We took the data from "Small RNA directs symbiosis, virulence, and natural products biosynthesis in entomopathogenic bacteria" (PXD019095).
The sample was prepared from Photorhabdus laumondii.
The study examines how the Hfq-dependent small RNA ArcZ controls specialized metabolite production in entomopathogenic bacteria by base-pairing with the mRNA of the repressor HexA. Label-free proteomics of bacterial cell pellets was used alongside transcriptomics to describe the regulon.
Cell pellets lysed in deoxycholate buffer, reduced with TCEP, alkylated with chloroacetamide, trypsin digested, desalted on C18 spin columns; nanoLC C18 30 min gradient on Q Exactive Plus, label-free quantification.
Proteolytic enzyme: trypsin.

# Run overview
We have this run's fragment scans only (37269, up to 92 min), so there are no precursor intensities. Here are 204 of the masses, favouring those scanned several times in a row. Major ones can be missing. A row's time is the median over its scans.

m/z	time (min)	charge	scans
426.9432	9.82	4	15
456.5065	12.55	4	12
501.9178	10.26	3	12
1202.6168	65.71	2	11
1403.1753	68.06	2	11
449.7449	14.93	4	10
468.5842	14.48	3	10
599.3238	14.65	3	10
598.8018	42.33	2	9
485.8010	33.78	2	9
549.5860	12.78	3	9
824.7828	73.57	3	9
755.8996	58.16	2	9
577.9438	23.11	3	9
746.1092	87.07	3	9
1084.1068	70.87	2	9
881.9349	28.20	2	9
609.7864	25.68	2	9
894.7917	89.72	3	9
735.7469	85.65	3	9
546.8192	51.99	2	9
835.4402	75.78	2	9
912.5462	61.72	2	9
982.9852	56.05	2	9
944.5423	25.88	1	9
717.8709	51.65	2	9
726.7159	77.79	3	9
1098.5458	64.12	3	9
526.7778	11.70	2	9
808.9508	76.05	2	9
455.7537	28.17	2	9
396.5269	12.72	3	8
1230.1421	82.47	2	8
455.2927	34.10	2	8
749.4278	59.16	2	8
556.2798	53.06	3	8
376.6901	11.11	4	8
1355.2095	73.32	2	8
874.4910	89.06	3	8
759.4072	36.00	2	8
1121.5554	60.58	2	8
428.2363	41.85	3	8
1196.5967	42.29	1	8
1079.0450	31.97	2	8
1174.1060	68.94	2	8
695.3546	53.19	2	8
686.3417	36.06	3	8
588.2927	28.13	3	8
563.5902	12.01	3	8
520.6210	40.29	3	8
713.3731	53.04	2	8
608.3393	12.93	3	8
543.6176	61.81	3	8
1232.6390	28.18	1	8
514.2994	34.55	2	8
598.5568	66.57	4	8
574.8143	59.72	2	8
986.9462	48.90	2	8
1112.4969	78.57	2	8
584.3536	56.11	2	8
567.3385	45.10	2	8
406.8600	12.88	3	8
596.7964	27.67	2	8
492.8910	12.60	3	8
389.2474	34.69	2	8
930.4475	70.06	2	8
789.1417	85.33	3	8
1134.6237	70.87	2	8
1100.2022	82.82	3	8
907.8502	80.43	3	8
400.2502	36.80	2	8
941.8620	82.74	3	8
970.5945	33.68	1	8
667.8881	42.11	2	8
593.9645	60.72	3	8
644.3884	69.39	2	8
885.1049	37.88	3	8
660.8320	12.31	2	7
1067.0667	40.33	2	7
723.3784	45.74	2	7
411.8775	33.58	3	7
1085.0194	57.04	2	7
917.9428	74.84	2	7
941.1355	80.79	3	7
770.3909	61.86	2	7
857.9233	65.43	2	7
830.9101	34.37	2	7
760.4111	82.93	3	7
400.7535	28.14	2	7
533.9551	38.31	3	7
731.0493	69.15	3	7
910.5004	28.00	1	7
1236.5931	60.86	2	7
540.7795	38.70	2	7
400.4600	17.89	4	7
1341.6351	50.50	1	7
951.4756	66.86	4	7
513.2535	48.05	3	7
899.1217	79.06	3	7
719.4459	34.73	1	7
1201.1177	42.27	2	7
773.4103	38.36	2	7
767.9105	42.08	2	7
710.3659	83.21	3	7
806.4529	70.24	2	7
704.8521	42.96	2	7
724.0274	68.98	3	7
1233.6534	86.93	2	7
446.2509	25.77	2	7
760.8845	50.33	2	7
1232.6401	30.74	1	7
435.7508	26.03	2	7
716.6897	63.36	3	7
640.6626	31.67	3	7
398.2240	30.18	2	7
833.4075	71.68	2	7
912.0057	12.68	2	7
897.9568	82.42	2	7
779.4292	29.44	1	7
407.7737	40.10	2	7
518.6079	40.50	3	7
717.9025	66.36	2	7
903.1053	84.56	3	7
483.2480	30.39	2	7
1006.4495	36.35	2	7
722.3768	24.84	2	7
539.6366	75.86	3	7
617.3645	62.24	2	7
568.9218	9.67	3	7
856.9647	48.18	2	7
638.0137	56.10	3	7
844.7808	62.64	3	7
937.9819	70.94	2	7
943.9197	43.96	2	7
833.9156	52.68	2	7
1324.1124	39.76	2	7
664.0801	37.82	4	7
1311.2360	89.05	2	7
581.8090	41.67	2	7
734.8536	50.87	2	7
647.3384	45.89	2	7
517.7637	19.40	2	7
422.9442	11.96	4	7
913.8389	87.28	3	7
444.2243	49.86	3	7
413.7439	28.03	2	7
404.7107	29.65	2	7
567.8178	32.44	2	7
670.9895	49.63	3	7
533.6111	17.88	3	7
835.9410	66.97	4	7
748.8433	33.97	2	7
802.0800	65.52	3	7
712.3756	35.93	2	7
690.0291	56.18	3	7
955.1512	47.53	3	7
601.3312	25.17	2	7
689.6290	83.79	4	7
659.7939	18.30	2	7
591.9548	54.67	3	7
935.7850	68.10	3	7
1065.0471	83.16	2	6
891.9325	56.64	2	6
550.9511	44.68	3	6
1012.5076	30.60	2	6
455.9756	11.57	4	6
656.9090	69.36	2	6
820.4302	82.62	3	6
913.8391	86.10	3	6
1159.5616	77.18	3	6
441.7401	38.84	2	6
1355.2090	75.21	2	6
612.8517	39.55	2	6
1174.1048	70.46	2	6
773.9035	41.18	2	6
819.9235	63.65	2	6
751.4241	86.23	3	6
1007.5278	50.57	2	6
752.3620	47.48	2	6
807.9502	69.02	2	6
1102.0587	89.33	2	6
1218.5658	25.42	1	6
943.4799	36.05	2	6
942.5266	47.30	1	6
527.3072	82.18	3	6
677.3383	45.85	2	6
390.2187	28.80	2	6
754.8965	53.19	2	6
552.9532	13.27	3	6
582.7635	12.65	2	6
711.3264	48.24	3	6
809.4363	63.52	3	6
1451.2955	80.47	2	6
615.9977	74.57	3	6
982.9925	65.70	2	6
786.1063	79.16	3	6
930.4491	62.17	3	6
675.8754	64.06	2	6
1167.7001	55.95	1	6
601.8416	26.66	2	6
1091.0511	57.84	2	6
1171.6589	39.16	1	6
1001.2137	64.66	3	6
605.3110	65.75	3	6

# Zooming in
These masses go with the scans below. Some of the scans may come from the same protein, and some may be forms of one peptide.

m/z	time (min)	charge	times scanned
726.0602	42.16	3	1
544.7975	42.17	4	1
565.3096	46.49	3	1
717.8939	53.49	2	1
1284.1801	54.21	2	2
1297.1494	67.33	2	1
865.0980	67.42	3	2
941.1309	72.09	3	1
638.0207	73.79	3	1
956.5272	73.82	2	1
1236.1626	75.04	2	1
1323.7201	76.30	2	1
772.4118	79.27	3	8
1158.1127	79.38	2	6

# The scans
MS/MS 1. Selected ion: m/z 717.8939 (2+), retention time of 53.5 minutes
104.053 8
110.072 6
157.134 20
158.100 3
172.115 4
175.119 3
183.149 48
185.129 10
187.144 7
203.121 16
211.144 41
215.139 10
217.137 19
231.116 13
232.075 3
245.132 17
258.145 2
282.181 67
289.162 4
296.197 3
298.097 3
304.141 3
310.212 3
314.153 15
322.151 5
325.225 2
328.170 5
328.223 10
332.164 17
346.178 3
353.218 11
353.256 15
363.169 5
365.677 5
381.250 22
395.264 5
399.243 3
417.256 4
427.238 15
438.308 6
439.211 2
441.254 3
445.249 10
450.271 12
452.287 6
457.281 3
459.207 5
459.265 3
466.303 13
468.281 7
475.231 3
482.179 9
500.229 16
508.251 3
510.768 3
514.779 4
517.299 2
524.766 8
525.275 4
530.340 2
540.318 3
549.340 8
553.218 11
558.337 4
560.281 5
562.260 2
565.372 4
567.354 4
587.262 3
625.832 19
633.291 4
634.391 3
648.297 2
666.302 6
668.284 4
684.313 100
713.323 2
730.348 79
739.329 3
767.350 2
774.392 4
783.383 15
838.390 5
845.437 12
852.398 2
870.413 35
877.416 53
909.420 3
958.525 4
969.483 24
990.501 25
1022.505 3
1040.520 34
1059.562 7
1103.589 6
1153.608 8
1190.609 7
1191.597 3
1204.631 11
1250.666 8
Peak annotations: 110.072: H immonium, 157.134: a2, 185.129: b2, 258.145: int(AVS), 282.181: b3, 304.141: int(PSH-18), 322.151: int(PSH), 363.169: y3, 381.250: int(PLAV), 395.264: b4, 438.308: a5, 466.303: b5, 468.281: int(PLAVS), 482.179: int(PSHC(+57.02)), 500.229: y4, 553.218: int(PSHC(+57.02)A), 565.372: b6, 567.354: int(PLAVSV), 587.262: y5, 625.832: y12^2, 634.391: b7-18, 666.302: y6-18, 684.313: y6, 783.383: y7, 852.398: y8-18, 870.413: y8, 969.483: y9, 1022.505: y10-18, 1040.520: y10, 1153.608: y11, 1250.666: y12
Peptide candidates:
1) ALPLAVSVPSHC(+57.02)AL: 99%
From: Malonyl CoA-acyl carrier protein transacylase (fabD, A0A6L9JHP6)

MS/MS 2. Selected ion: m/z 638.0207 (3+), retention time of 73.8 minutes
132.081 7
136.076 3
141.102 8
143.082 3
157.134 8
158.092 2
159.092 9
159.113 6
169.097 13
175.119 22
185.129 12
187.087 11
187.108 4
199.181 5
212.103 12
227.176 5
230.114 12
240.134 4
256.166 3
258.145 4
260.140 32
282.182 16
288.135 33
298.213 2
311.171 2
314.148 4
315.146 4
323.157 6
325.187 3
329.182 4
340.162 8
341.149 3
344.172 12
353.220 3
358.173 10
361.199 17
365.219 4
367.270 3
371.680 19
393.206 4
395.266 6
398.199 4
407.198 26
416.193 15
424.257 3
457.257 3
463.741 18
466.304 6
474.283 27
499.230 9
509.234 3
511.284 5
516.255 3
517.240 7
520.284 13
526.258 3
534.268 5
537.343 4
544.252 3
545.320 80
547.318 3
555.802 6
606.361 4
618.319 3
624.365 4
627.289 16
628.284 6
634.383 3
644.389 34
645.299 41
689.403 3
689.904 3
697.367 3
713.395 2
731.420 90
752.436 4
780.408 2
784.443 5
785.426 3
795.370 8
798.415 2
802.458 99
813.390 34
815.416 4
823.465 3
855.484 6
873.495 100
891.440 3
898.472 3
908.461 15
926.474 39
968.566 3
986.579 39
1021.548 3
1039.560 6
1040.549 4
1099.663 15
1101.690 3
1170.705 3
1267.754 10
Peak annotations: 141.102: int(PA-28), 143.082: int(AA), 157.134: int(AL-28), 158.092: y1-17, 159.092: W immonium, 159.113: int(SV-28), 169.097: int(PA), 175.119: y1, 185.129: int(AL), 187.108: int(SV), 199.181: int(LL-28), 212.103: int(QT-18), 227.176: int(LL), 230.114: int(QT), 240.134: int(ASV-18), 256.166: int(LAA), 258.145: int(ASV), 260.140: a2, 282.182: int(PAL), 288.135: b2, 298.213: int(ALL), 315.146: int(WQ), 329.182: int(AASV), 340.162: int(QTQ-18), 344.172: y2-17, 358.173: int(QTQ), 361.199: y2, 395.266: int(PALL), 398.199: int(TQPA), 416.193: b3, 457.257: y3-17, 466.304: int(PALLA), 474.283: y3, 499.230: b4-18, 517.240: b4, 537.343: int(PALLAA), 544.252: int(WQTQ), 545.320: y4, 627.289: b5-18, 628.284: b5-18 13C, 634.383: y12^2, 644.389: y5, 645.299: b5, 689.403: y13-18^2, 689.904: y13-18^2 13C, 731.420: y6, 784.443: y7-18, 785.426: y7-17, 802.458: y7, 813.390: b7, 855.484: y8-18, 873.495: y8, 898.472: a8, 908.461: b8-18, 926.474: b8, 968.566: y9-18, 986.579: y9, 1021.548: b9-18, 1039.560: b9, 1040.549: b9 13C, 1099.663: y10, 1170.705: y11, 1267.754: y12
Peptide candidates:
1) TWQTQPALLAASVAIWR: 99%
From: Malonyl CoA-acyl carrier protein transacylase (fabD, A0A6L9JHP6)

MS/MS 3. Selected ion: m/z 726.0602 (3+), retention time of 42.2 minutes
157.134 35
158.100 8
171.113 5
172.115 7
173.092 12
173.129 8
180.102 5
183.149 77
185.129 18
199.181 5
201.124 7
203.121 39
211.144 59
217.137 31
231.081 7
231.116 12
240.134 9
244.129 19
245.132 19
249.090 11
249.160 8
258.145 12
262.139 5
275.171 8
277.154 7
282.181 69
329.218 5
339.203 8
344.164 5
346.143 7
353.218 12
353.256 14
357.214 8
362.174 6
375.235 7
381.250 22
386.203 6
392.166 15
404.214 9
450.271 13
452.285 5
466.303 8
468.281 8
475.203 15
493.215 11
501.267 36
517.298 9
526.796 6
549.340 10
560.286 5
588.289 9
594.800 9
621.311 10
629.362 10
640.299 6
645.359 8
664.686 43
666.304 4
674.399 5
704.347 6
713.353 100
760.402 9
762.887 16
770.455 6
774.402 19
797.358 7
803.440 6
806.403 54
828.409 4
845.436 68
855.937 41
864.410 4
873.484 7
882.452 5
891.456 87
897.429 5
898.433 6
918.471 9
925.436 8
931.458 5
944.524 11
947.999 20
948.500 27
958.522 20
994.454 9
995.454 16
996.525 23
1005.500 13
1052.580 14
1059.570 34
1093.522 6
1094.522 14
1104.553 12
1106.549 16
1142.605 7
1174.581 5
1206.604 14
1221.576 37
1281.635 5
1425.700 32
Relative to scan 1, this peptide measures about 741.39 Da heavier. The peaks in common include that scan's b2, b3 and b5. Moved by the same mass, divided by the ion's charge: that scan's y3 to 1104.553 (y10 here), y6 to 1425.700 (y13 here), y12^2 to 996.525 (y19^2 here).
Peak annotations: 157.134: a2, 171.113: int(AV), 183.149: int(LP-28), 185.129: b2, 211.144: int(LP), 240.134: int(PAA), 244.129: y2-18, 258.145: int(AVS), 262.139: y2, 282.181: b3, 357.214: int(AVSV), 381.250: int(PLAV), 386.203: y4-18, 404.214: y4, 466.303: b5, 468.281: int(PLAVS), 501.267: y5, 621.311: y11^2, 629.362: y6, 664.686: y19^3, 666.304: int(PSHC(+57.02)AL), 704.347: y13-18^2, 713.353: y13^2, 760.402: y7, 762.887: y14^2, 774.402: b15^2, 806.403: y15^2, 855.937: y16^2, 873.484: y8, 882.452: y17-18^2, 891.456: y17^2, 944.524: y9, 947.999: y18^2, 948.500: y18^2 13C, 996.525: y19^2, 1104.553: y10, 1425.700: y13
Peptide candidates:
1) ALPLAVSVPSHC(+57.02)ALMKPAADK: 99%
From: Malonyl CoA-acyl carrier protein transacylase (fabD, A0A6L9JHP6)
Likely interfering peptide: MLM(+15.99)TIAEQLEQK (2+, m/z 725.87): 245.132: b2, 275.171: y2, 392.166: b3, 493.215: b4, 517.298: y4, 645.359: y5, 845.436: y7, 958.522: y8, 1059.570: y9, 1206.604: y10

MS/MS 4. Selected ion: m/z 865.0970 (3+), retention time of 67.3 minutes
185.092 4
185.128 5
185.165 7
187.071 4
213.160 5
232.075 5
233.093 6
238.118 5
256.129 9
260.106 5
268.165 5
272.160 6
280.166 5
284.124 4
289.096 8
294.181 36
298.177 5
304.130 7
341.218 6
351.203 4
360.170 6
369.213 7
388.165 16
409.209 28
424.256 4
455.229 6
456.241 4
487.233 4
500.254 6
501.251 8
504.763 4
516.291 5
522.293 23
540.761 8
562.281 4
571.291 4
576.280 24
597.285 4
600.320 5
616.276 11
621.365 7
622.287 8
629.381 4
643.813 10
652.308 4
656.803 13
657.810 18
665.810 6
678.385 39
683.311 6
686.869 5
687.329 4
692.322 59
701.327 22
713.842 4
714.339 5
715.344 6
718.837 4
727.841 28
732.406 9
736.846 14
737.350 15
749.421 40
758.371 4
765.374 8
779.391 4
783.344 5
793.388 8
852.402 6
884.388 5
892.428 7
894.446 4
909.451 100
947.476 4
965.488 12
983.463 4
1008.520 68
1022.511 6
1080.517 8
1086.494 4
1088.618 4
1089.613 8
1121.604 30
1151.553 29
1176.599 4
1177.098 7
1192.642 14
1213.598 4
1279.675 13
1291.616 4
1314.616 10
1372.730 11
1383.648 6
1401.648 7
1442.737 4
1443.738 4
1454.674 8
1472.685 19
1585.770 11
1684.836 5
Peak annotations: 185.092: int(PS), 185.128: int(AL), 185.165: int(LV-28), 187.071: int(GE), 213.160: int(LV), 232.075: int(C(+57.02)A), 238.118: b3-18, 256.129: b3, 260.106: int(VC(+57.02)), 272.160: int(SAL), 280.166: int(PSL-18), 289.096: int(C(+57.02)AG), 294.181: y2, 298.177: int(PSL), 341.218: a4, 351.203: b4-18, 369.213: b4, 388.165: int(VC(+57.02)AG), 409.209: y3, 455.229: y8^2, 500.254: b5, 504.763: y9^2, 522.293: y4, 571.291: b6, 576.280: b12^2, 621.365: y5, 657.810: b13^2, 678.385: y6, 692.322: b14-18^2, 701.327: b14^2, 727.841: b15-18^2, 736.846: b15^2, 737.350: b15^2 13C, 749.421: y7, 765.374: b8, 793.388: b16^2, 852.402: b9, 892.428: y8-17, 909.451: y8, 947.476: b10-18, 965.488: b10, 1008.520: y9, 1022.511: b11, 1121.604: y10, 1151.553: b12, 1192.642: y11, 1279.675: y12, 1314.616: b13, 1383.648: b14-18, 1401.648: b14, 1442.737: y13, 1443.738: y13 13C, 1454.674: b15-18, 1472.685: b15, 1585.770: b16, 1684.836: b17
Peptide candidates:
1) APSLMAGHSLGEYSALVC(+57.02)AGVIDFK: 99%
From: Malonyl CoA-acyl carrier protein transacylase (fabD, A0A6L9JHP6)

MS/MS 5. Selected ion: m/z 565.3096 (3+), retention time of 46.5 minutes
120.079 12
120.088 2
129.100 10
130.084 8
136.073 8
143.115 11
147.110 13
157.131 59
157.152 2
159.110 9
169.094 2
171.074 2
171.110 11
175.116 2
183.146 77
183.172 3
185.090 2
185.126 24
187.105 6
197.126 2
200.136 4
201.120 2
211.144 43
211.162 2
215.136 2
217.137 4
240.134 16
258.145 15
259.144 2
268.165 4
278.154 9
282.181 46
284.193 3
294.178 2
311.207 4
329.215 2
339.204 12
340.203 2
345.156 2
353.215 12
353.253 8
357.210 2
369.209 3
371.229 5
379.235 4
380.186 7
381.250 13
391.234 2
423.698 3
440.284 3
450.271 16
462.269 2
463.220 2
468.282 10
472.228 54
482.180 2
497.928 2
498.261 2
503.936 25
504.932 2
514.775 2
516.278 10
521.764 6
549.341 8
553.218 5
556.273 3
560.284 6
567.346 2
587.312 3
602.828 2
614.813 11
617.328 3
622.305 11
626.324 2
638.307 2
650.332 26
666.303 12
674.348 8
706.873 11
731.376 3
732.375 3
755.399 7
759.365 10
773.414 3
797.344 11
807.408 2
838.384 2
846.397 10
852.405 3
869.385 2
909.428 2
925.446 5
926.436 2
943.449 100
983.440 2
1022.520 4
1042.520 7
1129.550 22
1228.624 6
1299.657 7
Against scan 1, this peptide measures about 259.13 Da heavier. Shared peaks include scan 1's b2 and b3. Shifted by that mass: scan 1's y3 to 622.305 (y5 here), y4 to 759.365 (y6 here), y5 to 846.397 (y7 here), y6 to 943.449 (y8 here), y7 to 1042.520 (y9 here).
Peak annotations: 129.100: y1-18, 130.084: y1-17, 143.115: int(AV-28), 147.110: y1, 157.131: a2, 159.110: int(VS-28), 169.094: int(VS-18), 171.110: int(AV), 183.146: int(LP-28), 185.090: int(PS), 185.126: b2, 187.105: int(VS), 197.126: int(VP), 211.144: int(LP), 240.134: int(AVS-18), 258.145: int(AVS), 259.144: int(AVS) 13C, 278.154: y2, 282.181: b3, 284.193: int(LAV), 345.156: int(C(+57.02)AL), 357.210: int(AVSV), 371.229: int(LAVS), 380.186: y6^2, 381.250: int(PLAV), 391.234: y3, 423.698: y7^2, 463.220: y8-18^2, 468.282: int(PLAVS), 472.228: y8^2, 482.180: int(PSHC(+57.02)), 503.936: y14^3, 521.764: y9^2, 553.218: int(PSHC(+57.02)A), 556.273: y10-18^2, 567.346: int(PLAVSV), 614.813: y11^2, 622.305: y5, 650.332: y12^2, 666.303: int(PSHC(+57.02)AL), 706.873: y13^2, 755.399: y14^2, 759.365: y6, 846.397: y7, 925.446: y8-18, 926.436: y8-18 13C, 943.449: y8, 1042.520: y9, 1129.550: y10, 1228.624: y11, 1299.657: y12
Peptide candidates:
1) ALPLAVSVPSHC(+57.02)ALMK: 99%
From: Malonyl CoA-acyl carrier protein transacylase (fabD, A0A6L9JHP6)

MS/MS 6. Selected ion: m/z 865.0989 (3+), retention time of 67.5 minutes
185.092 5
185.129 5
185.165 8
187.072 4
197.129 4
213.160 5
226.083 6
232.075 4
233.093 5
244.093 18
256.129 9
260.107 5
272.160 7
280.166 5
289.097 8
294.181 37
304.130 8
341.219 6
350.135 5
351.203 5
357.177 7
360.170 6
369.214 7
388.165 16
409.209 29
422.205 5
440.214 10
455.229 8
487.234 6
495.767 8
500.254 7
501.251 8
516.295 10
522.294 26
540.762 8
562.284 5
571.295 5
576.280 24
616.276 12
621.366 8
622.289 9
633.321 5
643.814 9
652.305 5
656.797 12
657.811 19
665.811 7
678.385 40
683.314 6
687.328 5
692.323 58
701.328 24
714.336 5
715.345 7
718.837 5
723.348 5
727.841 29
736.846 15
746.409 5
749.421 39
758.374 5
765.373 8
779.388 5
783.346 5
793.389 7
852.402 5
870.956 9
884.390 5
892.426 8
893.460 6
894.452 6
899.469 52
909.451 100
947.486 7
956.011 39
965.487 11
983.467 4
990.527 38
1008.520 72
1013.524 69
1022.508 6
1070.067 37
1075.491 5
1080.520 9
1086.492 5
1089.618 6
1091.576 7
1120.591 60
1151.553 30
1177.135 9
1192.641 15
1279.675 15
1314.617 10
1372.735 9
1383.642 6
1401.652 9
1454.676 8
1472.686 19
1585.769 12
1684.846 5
The same precursor as scan 4 and at about the same time. Shared peaks include that scan's y5, y6, y7, y8, y8^2, y9, y11 and y12.
Peak annotations: 185.092: int(PS), 185.129: int(AL), 185.165: int(LV-28), 187.072: int(GE), 213.160: int(LV), 232.075: int(C(+57.02)A), 256.129: b3, 260.107: int(VC(+57.02)), 272.160: int(SAL), 289.097: int(C(+57.02)AG), 294.181: y2, 341.219: a4, 350.135: int(GEY), 351.203: b4-18, 369.214: b4, 388.165: int(VC(+57.02)AG), 409.209: y3, 455.229: y8^2, 500.254: b5, 522.294: y4, 571.295: b6, 576.280: b12^2, 621.366: y5, 657.811: b13^2, 678.385: y6, 692.323: b14-18^2, 701.328: b14^2, 727.841: b15-18^2, 736.846: b15^2, 749.421: y7, 765.373: b8, 793.389: b16^2, 852.402: b9, 892.426: y8-17, 909.451: y8, 947.486: b10-18, 965.487: b10, 1008.520: y9, 1022.508: b11, 1151.553: b12, 1192.641: y11, 1279.675: y12, 1314.617: b13, 1383.642: b14-18, 1401.652: b14, 1454.676: b15-18, 1472.686: b15, 1585.769: b16, 1684.846: b17
Peptide candidates:
1) APSLMAGHSLGEYSALVC(+57.02)AGVIDFK: 99%
From: Malonyl CoA-acyl carrier protein transacylase (fabD, A0A6L9JHP6)

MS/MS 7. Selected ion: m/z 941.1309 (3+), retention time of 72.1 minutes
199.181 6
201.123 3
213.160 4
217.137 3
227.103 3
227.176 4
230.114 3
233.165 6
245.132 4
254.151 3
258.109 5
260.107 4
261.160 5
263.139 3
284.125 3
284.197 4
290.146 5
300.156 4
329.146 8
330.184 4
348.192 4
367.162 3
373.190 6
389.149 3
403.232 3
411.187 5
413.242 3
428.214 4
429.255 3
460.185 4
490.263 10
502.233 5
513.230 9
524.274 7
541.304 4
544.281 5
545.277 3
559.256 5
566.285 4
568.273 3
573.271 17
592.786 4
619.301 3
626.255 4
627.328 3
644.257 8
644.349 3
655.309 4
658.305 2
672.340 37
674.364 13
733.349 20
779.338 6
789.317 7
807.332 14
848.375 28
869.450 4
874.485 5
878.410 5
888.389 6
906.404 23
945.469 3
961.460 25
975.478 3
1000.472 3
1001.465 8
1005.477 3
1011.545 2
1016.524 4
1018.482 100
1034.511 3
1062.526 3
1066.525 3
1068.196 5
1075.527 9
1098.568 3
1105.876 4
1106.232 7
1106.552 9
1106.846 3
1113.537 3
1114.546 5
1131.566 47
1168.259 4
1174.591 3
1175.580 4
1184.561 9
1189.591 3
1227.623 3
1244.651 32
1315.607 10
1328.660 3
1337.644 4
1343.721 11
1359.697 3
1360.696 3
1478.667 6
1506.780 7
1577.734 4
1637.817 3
Peak annotations: 199.181: int(II-28), 201.123: int(SI), 213.160: int(VI), 217.137: a2, 227.103: int(PE), 227.176: int(II), 230.114: int(TGA), 245.132: b2, 258.109: int(QE), 260.107: int(MQ), 263.139: int(YV), 284.125: int(PEG), 284.197: int(IIG), 290.146: y2, 300.156: int(EAV), 329.146: int(QEA), 373.190: b3, 389.149: int(MQE), 403.232: y3, 428.214: int(QEAV), 460.185: int(MQEA), 490.263: y4, 502.233: b4, 513.230: int(PEGTGA), 545.277: a5, 566.285: y10^2, 573.271: b5, 619.301: y5, 644.349: a6, 655.309: b6-17, 672.340: b6, 733.349: y6, 848.375: y7, 961.460: y8, 1000.472: y9-18, 1018.482: y9, 1066.525: y20-18^2, 1075.527: y20^2, 1114.546: y10-17, 1131.566: y10, 1184.561: b12, 1227.623: y11-17, 1244.651: y11, 1315.607: b13, 1343.721: y12, 1478.667: b14, 1506.780: y13, 1577.734: b15, 1637.817: y14
Peptide candidates:
1) LMQEAVPEGTGAMYVIIGLDNESIDR: 99%
From: Malonyl CoA-acyl carrier protein transacylase (fabD, A0A6L9JHP6)
Likely interfering peptide: LFSVLTGTDDKLDVEALDKELMTESHSIPASMLR (4+, m/z 941.23): 261.160: b2, 348.192: b3, 674.364: y6, 874.485: y8, 1011.545: y9, 1098.568: y10, 1328.660: y12

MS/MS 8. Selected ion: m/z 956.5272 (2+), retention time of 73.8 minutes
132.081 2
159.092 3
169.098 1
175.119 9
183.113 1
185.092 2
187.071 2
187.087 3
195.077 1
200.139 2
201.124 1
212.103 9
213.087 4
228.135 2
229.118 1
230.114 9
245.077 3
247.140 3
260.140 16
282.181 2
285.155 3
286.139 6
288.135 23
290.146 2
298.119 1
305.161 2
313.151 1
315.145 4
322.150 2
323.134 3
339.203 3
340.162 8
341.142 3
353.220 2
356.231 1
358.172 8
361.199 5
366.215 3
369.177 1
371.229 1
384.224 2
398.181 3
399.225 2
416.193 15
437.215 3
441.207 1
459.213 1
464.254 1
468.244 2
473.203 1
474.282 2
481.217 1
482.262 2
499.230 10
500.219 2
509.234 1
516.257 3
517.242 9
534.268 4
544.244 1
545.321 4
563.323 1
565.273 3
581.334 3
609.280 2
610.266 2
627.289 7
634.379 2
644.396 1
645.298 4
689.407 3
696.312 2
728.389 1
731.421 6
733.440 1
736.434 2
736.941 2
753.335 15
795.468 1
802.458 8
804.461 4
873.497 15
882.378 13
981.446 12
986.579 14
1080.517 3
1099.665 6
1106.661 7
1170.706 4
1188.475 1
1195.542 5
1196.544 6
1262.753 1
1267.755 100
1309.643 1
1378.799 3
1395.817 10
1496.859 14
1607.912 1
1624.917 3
The same neutral mass as scan 2, at another charge and at about the same time. Shared peaks include scan 2's y6, y7, y8, y9, y10, y11, y12 and y12^2.
Peak annotations: 159.092: W immonium, 169.098: int(PA), 175.119: y1, 212.103: int(QT-18), 230.114: int(QT), 260.140: a2, 282.181: int(PAL), 288.135: b2, 315.145: int(WQ), 340.162: int(QTQ-18), 358.172: int(QTQ), 361.199: y2, 371.229: int(SVAI), 398.181: b3-18, 416.193: b3, 474.282: y3, 499.230: b4-18, 500.219: b4-17, 517.242: b4, 544.244: int(WQTQ), 545.321: y4, 627.289: b5-18, 634.379: y12^2, 645.298: b5, 689.407: y13-18^2, 731.421: y6, 802.458: y7, 873.497: y8, 986.579: y9, 1099.665: y10, 1170.706: y11, 1267.755: y12, 1395.817: y13, 1496.859: y14, 1624.917: y15
Peptide candidates:
1) TWQTQPALLAASVAIWR: 99%
From: Malonyl CoA-acyl carrier protein transacylase (fabD, A0A6L9JHP6)
Likely interfering peptide: EGVITVEEGTGLEDELDVVEGMQFDR (3+, m/z 956.12): 187.071: b2, 286.139: b3, 290.146: y2, 399.225: b4, 437.215: y3, 565.273: y4, 696.312: y5, 728.389: b7, 753.335: y6, 882.378: y7, 981.446: y8, 1080.517: y9, 1195.542: y10

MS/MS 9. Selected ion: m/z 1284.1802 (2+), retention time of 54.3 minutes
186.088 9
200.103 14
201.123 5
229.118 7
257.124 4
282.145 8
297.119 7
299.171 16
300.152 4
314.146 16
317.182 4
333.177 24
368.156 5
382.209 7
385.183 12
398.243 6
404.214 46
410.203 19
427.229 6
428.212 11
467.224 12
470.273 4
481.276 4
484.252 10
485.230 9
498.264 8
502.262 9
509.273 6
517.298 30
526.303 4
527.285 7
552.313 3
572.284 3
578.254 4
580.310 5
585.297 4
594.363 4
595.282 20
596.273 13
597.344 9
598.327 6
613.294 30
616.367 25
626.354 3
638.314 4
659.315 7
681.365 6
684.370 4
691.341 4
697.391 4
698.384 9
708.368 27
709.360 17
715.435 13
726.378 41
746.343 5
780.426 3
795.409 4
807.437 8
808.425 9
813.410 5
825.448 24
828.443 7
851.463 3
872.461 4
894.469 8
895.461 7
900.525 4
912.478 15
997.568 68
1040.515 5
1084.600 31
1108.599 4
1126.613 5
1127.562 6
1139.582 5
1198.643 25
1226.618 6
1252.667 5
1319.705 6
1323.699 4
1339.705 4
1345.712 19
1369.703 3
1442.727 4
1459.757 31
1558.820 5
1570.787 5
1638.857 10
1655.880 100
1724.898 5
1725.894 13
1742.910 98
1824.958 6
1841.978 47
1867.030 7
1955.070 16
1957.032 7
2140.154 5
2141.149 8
Peak annotations: 186.088: int(QG), 200.103: int(AQ), 201.123: a2, 229.118: b2, 257.124: int(AQG), 282.145: b3-18, 299.171: int(VAQ), 300.152: b3, 314.146: int(QGQ), 333.177: y3, 382.209: int(PGQV), 385.183: int(AQGQ), 398.243: int(GQIV), 404.214: y4, 410.203: b4-18, 427.229: int(QGQI), 428.212: b4, 467.224: b5-18, 481.276: int(PGQVV), 517.298: y5, 572.284: int(PVNFN), 585.297: a6, 594.363: int(PGQVVI), 595.282: b6-18, 596.273: b6-17, 613.294: b6, 616.367: y6, 659.315: int(PVNFNS), 698.384: a7, 708.368: b7-18, 709.360: b7-18 13C, 715.435: y7, 726.378: b7, 807.437: b8-18, 808.425: b8-17, 825.448: b8, 828.443: y16^2, 894.469: b9-18, 895.461: b9-18 13C, 912.478: b9, 997.568: y10, 1084.600: y11, 1108.599: b11, 1198.643: y12, 1345.712: y13, 1369.703: b13, 1442.727: y14-17, 1459.757: y14, 1558.820: y15, 1570.787: b15, 1638.857: y16-17, 1655.880: y16, 1725.894: y17-17, 1742.910: y17, 1824.958: y18-17, 1841.978: y18, 1955.070: y19, 2140.154: y21, 2141.149: y21 13C
Peptide candidates:
1) EVAQGQIVSPVNFNSPGQVVIAGEK: 99%
From: Malonyl CoA-acyl carrier protein transacylase (fabD, A0A6L9JHP6)

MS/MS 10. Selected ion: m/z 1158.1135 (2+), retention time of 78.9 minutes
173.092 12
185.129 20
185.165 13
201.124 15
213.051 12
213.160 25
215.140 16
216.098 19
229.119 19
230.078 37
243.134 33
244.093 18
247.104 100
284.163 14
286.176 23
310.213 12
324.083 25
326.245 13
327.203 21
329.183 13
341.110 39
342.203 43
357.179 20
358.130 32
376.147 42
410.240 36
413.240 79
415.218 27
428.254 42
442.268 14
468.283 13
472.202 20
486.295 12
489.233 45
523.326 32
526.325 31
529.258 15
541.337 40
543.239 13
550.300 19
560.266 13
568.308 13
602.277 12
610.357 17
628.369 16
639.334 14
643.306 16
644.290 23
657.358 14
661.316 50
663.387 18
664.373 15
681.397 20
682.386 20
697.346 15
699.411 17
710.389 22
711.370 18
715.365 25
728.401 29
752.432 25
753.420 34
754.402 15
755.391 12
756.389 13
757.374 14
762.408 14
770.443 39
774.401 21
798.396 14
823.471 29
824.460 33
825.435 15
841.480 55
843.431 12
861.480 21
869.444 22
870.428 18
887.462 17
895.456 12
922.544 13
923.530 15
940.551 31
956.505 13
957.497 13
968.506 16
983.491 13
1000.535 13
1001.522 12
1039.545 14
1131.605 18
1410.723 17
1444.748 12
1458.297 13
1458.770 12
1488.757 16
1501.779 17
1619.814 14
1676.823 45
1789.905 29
Peak annotations: 173.092: int(TA), 185.129: int(AL), 185.165: a2, 201.124: int(LS), 213.160: b2, 215.140: int(TL), 216.098: int(NT), 230.078: y2-17, 243.134: int(LE), 244.093: int(EN), 247.104: y2, 286.176: int(ITA), 327.203: b3, 329.183: int(NTL), 357.179: int(LEN), 358.130: y3-18, 376.147: y3, 410.240: b4-18, 415.218: int(TALE), 428.254: b4, 472.202: y4-17, 489.233: y4, 523.326: b5-18, 541.337: b5, 543.239: y5-17, 560.266: y5, 610.357: b6-18, 628.369: b6, 643.306: y6-18, 644.290: y6-17, 661.316: y6, 681.397: b7-18, 682.386: b7-17, 699.411: b7, 752.432: b8-18, 753.420: b8-17, 756.389: y7-18, 757.374: y7-17, 770.443: b8, 774.401: y7, 823.471: b9-18, 824.460: b9-17, 841.480: b9, 922.544: b10-18, 923.530: b10-17, 940.551: b10, 956.505: y9-18, 957.497: y9-17, 1410.723: b15-18
Peptide candidates:
1) IVNTLSAAAVNDTASLITALENN: 99%
From: Malonyl CoA-acyl carrier protein transacylase (fabD, A0A6L9JHP6)
Likely interfering peptide: DIIAILGMDELSEDDKLVVAR (2+, m/z 1158.11): 229.119: b2, 342.203: b3, 413.240: b4, 526.325: b5, 1131.605: y10, 1488.757: y13, 1619.814: y14, 1676.823: y15, 1789.905: y16

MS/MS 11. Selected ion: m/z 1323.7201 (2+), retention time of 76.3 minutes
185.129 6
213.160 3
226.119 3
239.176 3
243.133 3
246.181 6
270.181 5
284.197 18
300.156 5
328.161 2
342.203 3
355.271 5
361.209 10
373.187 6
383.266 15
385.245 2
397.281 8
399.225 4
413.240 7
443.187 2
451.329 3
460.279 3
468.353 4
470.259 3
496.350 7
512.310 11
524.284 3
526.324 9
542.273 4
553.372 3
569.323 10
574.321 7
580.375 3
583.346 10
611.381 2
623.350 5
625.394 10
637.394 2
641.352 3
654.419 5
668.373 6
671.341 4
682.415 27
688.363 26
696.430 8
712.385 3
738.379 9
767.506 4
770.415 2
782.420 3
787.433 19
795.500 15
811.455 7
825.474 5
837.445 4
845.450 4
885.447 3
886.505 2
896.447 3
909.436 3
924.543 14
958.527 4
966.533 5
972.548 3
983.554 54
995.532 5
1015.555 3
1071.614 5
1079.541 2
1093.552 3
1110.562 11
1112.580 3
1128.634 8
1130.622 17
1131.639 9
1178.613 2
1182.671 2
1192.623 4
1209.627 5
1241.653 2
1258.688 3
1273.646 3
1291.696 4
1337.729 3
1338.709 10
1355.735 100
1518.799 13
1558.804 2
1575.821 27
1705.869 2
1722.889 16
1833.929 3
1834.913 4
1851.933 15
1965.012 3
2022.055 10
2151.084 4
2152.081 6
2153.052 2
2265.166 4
Peak annotations: 185.129: b2, 213.160: int(VL), 226.119: int(PQ), 243.133: int(LE), 246.181: y2, 270.181: int(AVV), 284.197: b3, 300.156: int(LEG), 328.161: int(VNN), 342.203: int(VLE), 355.271: a4, 361.209: y3, 373.187: int(PQF), 383.266: b4, 399.225: int(VLEG), 413.240: int(LEGI), 443.187: int(NNVD), 460.279: y4, 468.353: a5, 496.350: b5, 524.284: int(PVVNN), 574.321: y5, 623.350: int(PVVNNV), 625.394: b6, 654.419: a7, 668.373: int(PQFPVV), 671.341: y6-17, 682.415: b7, 688.363: y6, 767.506: a8, 787.433: y7, 795.500: b8, 886.505: y8, 924.543: b9, 966.533: y9-17, 983.554: y9, 1071.614: b10, 1128.634: b11, 1130.622: y10, 1131.639: y10 13C, 1241.653: y11-17, 1258.688: y11, 1291.696: b12, 1337.729: y12-18, 1338.709: y12-17, 1355.735: y12, 1518.799: y13, 1558.804: y14-17, 1575.821: y14, 1705.869: y15-17, 1722.889: y15, 1833.929: y16-18, 1834.913: y16-17, 1851.933: y16, 1965.012: y17, 2022.055: y18, 2151.084: y19, 2152.081: y19 13C, 2153.052: y19 13C2
Peptide candidates:
1) LAVVLEGIEFGYPQFPVVNNVDVK: 99%
From: Malonyl CoA-acyl carrier protein transacylase (fabD, A0A6L9JHP6)

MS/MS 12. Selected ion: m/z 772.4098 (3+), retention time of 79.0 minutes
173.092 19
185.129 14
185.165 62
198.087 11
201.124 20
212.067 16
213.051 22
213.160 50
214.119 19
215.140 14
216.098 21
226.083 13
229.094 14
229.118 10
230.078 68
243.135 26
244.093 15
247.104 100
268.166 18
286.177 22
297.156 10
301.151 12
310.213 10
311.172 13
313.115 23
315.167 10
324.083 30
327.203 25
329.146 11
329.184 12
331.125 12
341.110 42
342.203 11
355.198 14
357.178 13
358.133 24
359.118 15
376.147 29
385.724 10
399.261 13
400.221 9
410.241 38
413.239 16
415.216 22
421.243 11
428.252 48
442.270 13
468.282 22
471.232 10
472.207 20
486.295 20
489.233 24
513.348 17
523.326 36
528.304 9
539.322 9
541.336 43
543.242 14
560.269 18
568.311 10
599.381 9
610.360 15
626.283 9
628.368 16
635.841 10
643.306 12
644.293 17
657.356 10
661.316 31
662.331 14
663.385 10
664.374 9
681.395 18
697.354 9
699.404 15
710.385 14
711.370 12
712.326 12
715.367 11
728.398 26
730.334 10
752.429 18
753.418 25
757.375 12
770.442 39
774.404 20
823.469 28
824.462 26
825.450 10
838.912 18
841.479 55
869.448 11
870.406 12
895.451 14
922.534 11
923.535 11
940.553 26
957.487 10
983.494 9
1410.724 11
Same neutral mass as scan 10, at another charge and at about the same time. The peaks in common include scan 10's b9, b10, y2, y3, y4, y5, y6 and y7.
Peak annotations: 173.092: int(TA), 185.129: int(AL), 185.165: a2, 198.087: int(NT-18), 201.124: int(LS), 213.160: b2, 214.119: int(VN), 215.140: int(TL), 216.098: int(NT), 226.083: int(EN-18), 229.094: y2-18, 230.078: y2-17, 243.135: int(LE), 244.093: int(EN), 247.104: y2, 268.166: int(ITA-18), 286.177: int(ITA), 297.156: int(VNT-18), 301.151: int(SAAA), 311.172: int(NTL-18), 313.115: int(NDT-18), 315.167: int(VNT), 327.203: b3, 329.146: int(VND), 329.184: int(NTL), 331.125: int(NDT), 357.178: int(LEN), 358.133: y3-18, 359.118: y3-17, 376.147: y3, 399.261: int(LITA), 410.241: b4-18, 415.216: int(TALE), 428.252: b4, 472.207: y4-17, 489.233: y4, 513.348: a5, 523.326: b5-18, 541.336: b5, 543.242: y5-17, 560.269: y5, 610.360: b6-18, 628.368: b6, 643.306: y6-18, 644.293: y6-17, 661.316: y6, 681.395: b7-18, 699.404: b7, 752.429: b8-18, 753.418: b8-17, 757.375: y7-17, 770.442: b8, 774.404: y7, 823.469: b9-18, 824.462: b9-18 13C, 841.479: b9, 922.534: b10-18, 923.535: b10-18 13C, 940.553: b10, 957.487: y9-17, 1410.724: b15-18
Peptide candidates:
1) IVNTLSAAAVNDTASLITALENN: 99%
From: Malonyl CoA-acyl carrier protein transacylase (fabD, A0A6L9JHP6)

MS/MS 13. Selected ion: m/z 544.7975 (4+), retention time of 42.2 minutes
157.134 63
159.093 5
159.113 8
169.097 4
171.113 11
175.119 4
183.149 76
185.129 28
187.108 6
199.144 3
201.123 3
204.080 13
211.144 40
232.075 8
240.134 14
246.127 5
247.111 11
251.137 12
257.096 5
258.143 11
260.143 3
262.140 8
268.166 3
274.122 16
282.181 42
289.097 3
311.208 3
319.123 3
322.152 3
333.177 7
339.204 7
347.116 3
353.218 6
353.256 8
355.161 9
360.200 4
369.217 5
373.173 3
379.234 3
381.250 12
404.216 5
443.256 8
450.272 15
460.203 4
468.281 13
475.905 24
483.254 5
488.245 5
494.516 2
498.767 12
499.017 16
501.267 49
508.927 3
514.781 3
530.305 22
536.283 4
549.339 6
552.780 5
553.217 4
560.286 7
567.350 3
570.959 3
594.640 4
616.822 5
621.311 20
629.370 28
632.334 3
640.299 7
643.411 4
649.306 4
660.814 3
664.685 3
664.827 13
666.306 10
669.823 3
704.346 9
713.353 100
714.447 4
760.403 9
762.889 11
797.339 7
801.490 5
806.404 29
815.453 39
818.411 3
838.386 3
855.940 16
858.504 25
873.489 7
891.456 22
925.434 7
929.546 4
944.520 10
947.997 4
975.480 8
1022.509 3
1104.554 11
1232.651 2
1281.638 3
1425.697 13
Same neutral mass as scan 3, in a different charge state and at about the same time. Recurring here: that scan's y13, y13^2, y14^2, y15^2, y16^2, y17^2, y18^2 and y19^3.
Peak annotations: 157.134: a2, 159.113: int(VS-28), 169.097: int(PA), 171.113: int(AV), 183.149: int(LP-28), 185.129: b2, 187.108: int(VS), 204.080: int(C(+57.02)A-28), 211.144: int(LP), 232.075: int(C(+57.02)A), 240.134: int(PAA), 251.137: y5^2, 258.143: int(AVS), 260.143: int(MK), 262.140: y2, 282.181: b3, 322.152: int(PSH), 333.177: y3, 355.161: int(PAAD), 381.250: int(PLAV), 404.216: y4, 468.281: int(PLAVS), 475.905: y13^3, 483.254: y5-18, 498.767: y19^4, 499.017: y19^4 13C, 501.267: y5, 508.927: y14^3, 552.780: y10^2, 553.217: int(PSHC(+57.02)A), 567.350: int(PLAVSV), 570.959: y16^3, 594.640: y17^3, 616.822: b12^2, 621.311: y11^2, 632.334: y18^3, 664.685: y19^3, 664.827: y12^2, 666.306: int(PSHC(+57.02)AL), 704.346: y13-18^2, 713.353: y13^2, 760.403: y7, 762.889: y14^2, 806.404: y15^2, 855.940: y16^2, 873.489: y8, 891.456: y17^2, 944.520: y9, 947.997: y18^2, 1104.554: y10, 1232.651: b12, 1425.697: y13
Peptide candidates:
1) ALPLAVSVPSHC(+57.02)ALMKPAADK: 99%
From: Malonyl CoA-acyl carrier protein transacylase (fabD, A0A6L9JHP6)

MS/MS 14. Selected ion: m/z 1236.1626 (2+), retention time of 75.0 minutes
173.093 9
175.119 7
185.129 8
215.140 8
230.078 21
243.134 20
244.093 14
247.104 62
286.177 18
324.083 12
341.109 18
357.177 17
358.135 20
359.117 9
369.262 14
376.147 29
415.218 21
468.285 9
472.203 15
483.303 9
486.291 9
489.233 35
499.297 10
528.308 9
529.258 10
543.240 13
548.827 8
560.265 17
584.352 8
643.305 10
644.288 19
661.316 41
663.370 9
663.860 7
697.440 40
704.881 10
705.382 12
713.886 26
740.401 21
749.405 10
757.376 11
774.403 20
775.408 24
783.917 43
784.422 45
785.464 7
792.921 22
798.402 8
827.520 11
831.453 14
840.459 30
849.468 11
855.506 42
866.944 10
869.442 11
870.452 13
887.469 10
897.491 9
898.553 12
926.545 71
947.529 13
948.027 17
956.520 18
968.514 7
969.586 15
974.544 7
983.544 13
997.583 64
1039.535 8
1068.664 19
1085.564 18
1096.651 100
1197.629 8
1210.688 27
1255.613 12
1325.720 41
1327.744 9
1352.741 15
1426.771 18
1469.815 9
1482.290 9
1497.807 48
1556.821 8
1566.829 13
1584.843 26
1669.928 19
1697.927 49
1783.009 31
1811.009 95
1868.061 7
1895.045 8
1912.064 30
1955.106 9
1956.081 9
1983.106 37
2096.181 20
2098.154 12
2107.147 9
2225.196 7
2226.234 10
Against scan 10, the neutral mass is about 156.10 Da heavier. Shared peaks include that scan's y2, y3, y4, y5, y6 and y7. Shifted by that mass: scan 10's b2 to 369.262 (b3 here), b3 to 483.303 (b4 here), b4 to 584.352 (b5 here), b5 to 697.440 (b6 here), b7 to 855.506 (b8 here).
Peak annotations: 173.093: int(TA), 185.129: int(AL), 215.140: int(TL), 230.078: y2-17, 243.134: int(LE), 244.093: int(EN), 247.104: y2, 286.177: int(ITA), 357.177: int(LEN), 358.135: y3-18, 359.117: y3-17, 369.262: b3, 376.147: y3, 415.218: int(TALE), 472.203: y4-17, 483.303: b4, 489.233: y4, 543.240: y5-17, 560.265: y5, 584.352: b5, 643.305: y6-18, 644.288: y6-17, 661.316: y6, 663.370: b13^2, 697.440: b6, 704.881: b14-18^2, 705.382: b14-17^2, 713.886: b14^2, 740.401: b15-18^2, 749.405: b15^2, 757.376: y7-17, 774.403: y7, 783.917: b16-18^2, 784.422: b16-18^2 13C, 792.921: b16^2, 827.520: a8, 840.459: b17-18^2, 849.468: b17^2, 855.506: b8, 870.452: y8-17, 897.491: b18-17^2, 898.553: a9, 926.545: b9, 947.529: b19-18^2, 948.027: b19-17^2, 956.520: b19^2, 969.586: a10, 983.544: b20-17^2, 997.583: b10, 1068.664: a11, 1096.651: b11, 1210.688: b12, 1325.720: b13, 1426.771: b14, 1469.815: a15, 1497.807: b15, 1566.829: b16-18, 1584.843: b16, 1669.928: a17, 1697.927: b17, 1783.009: a18, 1811.009: b18, 1895.045: b19-17, 1912.064: b19, 1955.106: a20, 1956.081: a20 13C, 1983.106: b20, 2096.181: b21, 2225.196: b22, 2226.234: b22 13C
Peptide candidates:
1) RIVNTLSAAAVNDTASLITALENN: 99%
From: Malonyl CoA-acyl carrier protein transacylase (fabD, A0A6L9JHP6)

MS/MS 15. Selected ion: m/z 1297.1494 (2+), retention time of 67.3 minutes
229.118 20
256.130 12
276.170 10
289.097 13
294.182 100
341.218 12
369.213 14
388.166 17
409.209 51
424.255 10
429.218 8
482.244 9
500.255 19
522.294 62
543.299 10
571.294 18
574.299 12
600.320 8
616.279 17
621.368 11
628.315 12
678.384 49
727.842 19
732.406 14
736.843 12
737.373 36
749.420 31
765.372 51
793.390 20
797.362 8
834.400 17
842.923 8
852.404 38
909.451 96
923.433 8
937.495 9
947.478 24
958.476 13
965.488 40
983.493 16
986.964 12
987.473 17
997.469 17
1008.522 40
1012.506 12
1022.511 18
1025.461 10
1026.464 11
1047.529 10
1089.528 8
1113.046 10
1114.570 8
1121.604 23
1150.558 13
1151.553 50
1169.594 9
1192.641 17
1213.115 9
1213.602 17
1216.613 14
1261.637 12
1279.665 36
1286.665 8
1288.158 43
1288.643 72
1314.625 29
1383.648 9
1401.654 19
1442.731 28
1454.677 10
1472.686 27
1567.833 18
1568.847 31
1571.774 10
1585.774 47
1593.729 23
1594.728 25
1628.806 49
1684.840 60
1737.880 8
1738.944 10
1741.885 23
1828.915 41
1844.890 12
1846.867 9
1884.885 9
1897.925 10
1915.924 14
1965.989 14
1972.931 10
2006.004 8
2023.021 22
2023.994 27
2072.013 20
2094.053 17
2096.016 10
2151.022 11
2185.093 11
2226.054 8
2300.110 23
The same neutral mass as scan 6, at another charge and at about the same time. Shared peaks include scan 6's y4, y5, y6, y7, y8, y9, y11 and y12.
Peak annotations: 229.118: int(ID), 256.130: b3, 276.170: y2-18, 289.097: int(C(+57.02)AG), 294.182: y2, 341.218: a4, 369.213: b4, 388.166: int(VC(+57.02)AG), 409.209: y3, 429.218: int(PSLM), 482.244: b5-18, 500.255: b5, 522.294: y4, 543.299: a6, 571.294: b6, 600.320: a7, 621.368: y5, 628.315: b7, 678.384: y6, 727.842: b15-18^2, 736.843: b15^2, 737.373: a8, 749.420: y7, 765.372: b8, 793.390: b16^2, 834.400: b9-18, 842.923: b17^2, 852.404: b9, 909.451: y8, 937.495: a10, 947.478: b10-18, 965.488: b10, 983.493: y18^2, 986.964: b20^2, 987.473: b20^2 13C, 1008.522: y9, 1022.511: b11, 1047.529: y20^2, 1113.046: y21^2, 1121.604: y10, 1150.558: b23^2, 1151.553: b12, 1169.594: y22^2, 1192.641: y11, 1213.115: y23^2, 1213.602: y23^2 13C, 1261.637: y24^2, 1279.665: y12, 1288.643: prec-17^2, 1314.625: b13, 1383.648: b14-18, 1401.654: b14, 1442.731: y13, 1454.677: b15-18, 1472.686: b15, 1571.774: y14, 1585.774: b16, 1628.806: y15, 1684.840: b17, 1741.885: y16, 1828.915: y17, 1844.890: b18, 1915.924: b19, 1965.989: y18, 1972.931: b20, 2023.021: y19, 2023.994: y19 13C, 2072.013: b21, 2094.053: y20, 2185.093: b22, 2300.110: b23
Peptide candidates:
1) APSLMAGHSLGEYSALVC(+57.02)AGVIDFK: 99%
From: Malonyl CoA-acyl carrier protein transacylase (fabD, A0A6L9JHP6)

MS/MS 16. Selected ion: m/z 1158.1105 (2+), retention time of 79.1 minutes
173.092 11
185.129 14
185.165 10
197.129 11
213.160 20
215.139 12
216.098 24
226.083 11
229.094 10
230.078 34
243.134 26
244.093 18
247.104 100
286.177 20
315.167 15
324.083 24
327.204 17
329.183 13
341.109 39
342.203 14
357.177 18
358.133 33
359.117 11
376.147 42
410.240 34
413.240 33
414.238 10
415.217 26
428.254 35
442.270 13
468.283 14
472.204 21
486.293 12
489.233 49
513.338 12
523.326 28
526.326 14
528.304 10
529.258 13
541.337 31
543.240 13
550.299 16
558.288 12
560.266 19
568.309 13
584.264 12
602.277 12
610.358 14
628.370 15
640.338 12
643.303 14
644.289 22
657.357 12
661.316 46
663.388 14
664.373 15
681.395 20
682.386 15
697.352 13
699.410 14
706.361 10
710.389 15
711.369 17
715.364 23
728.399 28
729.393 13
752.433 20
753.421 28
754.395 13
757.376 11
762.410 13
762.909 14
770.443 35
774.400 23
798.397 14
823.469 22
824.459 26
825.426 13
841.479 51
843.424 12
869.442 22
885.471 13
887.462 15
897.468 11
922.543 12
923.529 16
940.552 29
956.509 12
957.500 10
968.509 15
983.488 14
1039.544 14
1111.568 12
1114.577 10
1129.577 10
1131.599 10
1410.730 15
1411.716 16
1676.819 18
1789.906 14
Same neutral mass as scan 12, in a different charge state and at about the same time. Recurring here: scan 12's b9, b10, y2, y3, y4, y5, y6 and y7.
Peak annotations: 173.092: int(TA), 185.129: int(AL), 185.165: a2, 197.129: int(TL-18), 213.160: b2, 215.139: int(TL), 216.098: int(NT), 226.083: int(EN-18), 229.094: y2-18, 230.078: y2-17, 243.134: int(LE), 244.093: int(EN), 247.104: y2, 286.177: int(ITA), 315.167: int(VNT), 327.204: b3, 329.183: int(NTL), 357.177: int(LEN), 358.133: y3-18, 359.117: y3-17, 376.147: y3, 410.240: b4-18, 415.217: int(TALE), 428.254: b4, 472.204: y4-17, 489.233: y4, 513.338: a5, 523.326: b5-18, 541.337: b5, 543.240: y5-17, 560.266: y5, 610.358: b6-18, 628.370: b6, 643.303: y6-18, 644.289: y6-17, 661.316: y6, 681.395: b7-18, 682.386: b7-17, 699.410: b7, 752.433: b8-18, 753.421: b8-17, 757.376: y7-17, 770.443: b8, 774.400: y7, 823.469: b9-18, 824.459: b9-17, 841.479: b9, 922.543: b10-18, 923.529: b10-17, 940.552: b10, 956.509: y9-18, 957.500: y9-17, 1129.577: y11-17, 1410.730: b15-18, 1411.716: b15-17
Peptide candidates:
1) IVNTLSAAAVNDTASLITALENN: 99%
From: Malonyl CoA-acyl carrier protein transacylase (fabD, A0A6L9JHP6)
Likely interfering peptide: DIIAILGMDELSEDDKLVVAR (2+, m/z 1158.11): 342.203: b3, 413.240: b4, 526.326: b5, 1131.599: y10, 1676.819: y15, 1789.906: y16

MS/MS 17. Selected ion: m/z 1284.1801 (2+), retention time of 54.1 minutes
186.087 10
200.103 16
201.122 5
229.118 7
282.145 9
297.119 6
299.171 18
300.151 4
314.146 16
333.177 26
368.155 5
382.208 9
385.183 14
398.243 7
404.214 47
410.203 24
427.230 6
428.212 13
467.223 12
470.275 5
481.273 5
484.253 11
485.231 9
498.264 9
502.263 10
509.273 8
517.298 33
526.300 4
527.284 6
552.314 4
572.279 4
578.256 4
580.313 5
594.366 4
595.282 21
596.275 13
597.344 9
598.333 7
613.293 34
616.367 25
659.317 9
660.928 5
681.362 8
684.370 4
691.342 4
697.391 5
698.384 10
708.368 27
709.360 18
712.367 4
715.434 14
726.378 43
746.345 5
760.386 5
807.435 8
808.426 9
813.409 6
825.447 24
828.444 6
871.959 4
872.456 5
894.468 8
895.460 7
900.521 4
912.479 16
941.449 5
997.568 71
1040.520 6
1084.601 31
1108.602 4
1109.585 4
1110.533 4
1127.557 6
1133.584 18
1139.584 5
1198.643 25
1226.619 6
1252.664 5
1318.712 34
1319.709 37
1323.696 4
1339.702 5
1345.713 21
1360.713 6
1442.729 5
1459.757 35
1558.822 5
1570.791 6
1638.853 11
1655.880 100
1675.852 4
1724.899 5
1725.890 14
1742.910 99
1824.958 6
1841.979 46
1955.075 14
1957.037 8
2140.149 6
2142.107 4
Same precursor as scan 9 and at about the same time. Recurring here: scan 9's y14, y15, y16, y16^2, y17, y18, y19 and y21.
Peak annotations: 186.087: int(QG), 200.103: int(AQ), 201.122: a2, 229.118: b2, 282.145: b3-18, 299.171: int(VAQ), 314.146: int(QGQ), 333.177: y3, 382.208: int(PGQV), 385.183: int(AQGQ), 398.243: int(GQIV), 404.214: y4, 410.203: b4-18, 427.230: int(QGQI), 428.212: b4, 467.223: b5-18, 481.273: int(PGQVV), 485.231: b5, 517.298: y5, 572.279: int(PVNFN), 594.366: int(PGQVVI), 595.282: b6-18, 613.293: b6, 616.367: y6, 659.317: int(PVNFNS), 698.384: a7, 708.368: b7-18, 709.360: b7-18 13C, 715.434: y7, 726.378: b7, 807.435: b8-18, 808.426: b8-17, 825.447: b8, 828.444: y16^2, 871.959: y17^2, 872.456: y17^2 13C, 894.468: b9-18, 895.460: b9-17, 900.521: y9, 912.479: b9, 997.568: y10, 1084.601: y11, 1108.602: b11, 1198.643: y12, 1345.713: y13, 1442.729: y14-17, 1459.757: y14, 1558.822: y15, 1570.791: b15, 1638.853: y16-17, 1655.880: y16, 1725.890: y17-17, 1742.910: y17, 1824.958: y18-17, 1841.979: y18, 1955.075: y19, 2140.149: y21
Peptide candidates:
1) EVAQGQIVSPVNFNSPGQVVIAGEK: 99%
From: Malonyl CoA-acyl carrier protein transacylase (fabD, A0A6L9JHP6)

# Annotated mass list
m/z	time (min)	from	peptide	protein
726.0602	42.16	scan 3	ALPLAVSVPSHC(+57.02)ALMKPAADK	fabD
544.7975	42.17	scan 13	ALPLAVSVPSHC(+57.02)ALMKPAADK	fabD
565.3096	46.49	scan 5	ALPLAVSVPSHC(+57.02)ALMK	fabD
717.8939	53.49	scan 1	ALPLAVSVPSHC(+57.02)AL	fabD
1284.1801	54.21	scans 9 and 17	EVAQGQIVSPVNFNSPGQVVIAGEK	fabD
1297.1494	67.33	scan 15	APSLMAGHSLGEYSALVC(+57.02)AGVIDFK	fabD
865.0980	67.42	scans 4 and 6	APSLMAGHSLGEYSALVC(+57.02)AGVIDFK	fabD
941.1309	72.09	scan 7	LMQEAVPEGTGAMYVIIGLDNESIDR	fabD
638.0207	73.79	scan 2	TWQTQPALLAASVAIWR	fabD
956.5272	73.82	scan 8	TWQTQPALLAASVAIWR	fabD
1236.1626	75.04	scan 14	RIVNTLSAAAVNDTASLITALENN	fabD
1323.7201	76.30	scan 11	LAVVLEGIEFGYPQFPVVNNVDVK	fabD
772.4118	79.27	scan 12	IVNTLSAAAVNDTASLITALENN	fabD
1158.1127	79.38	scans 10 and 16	IVNTLSAAAVNDTASLITALENN	fabD

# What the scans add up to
- Scans 1, 2, 3, 4, 5, 6, 7, 8, 9, 10, 11, 12, 13, 14, 15, 16 and 17: 10 peptides of Malonyl CoA-acyl carrier protein transacylase (fabD, A0A6L9JHP6). These scans cover residues 59-75, 84-108, 120-145, 149-173, 191-235 and 287-310 of its 310 residues.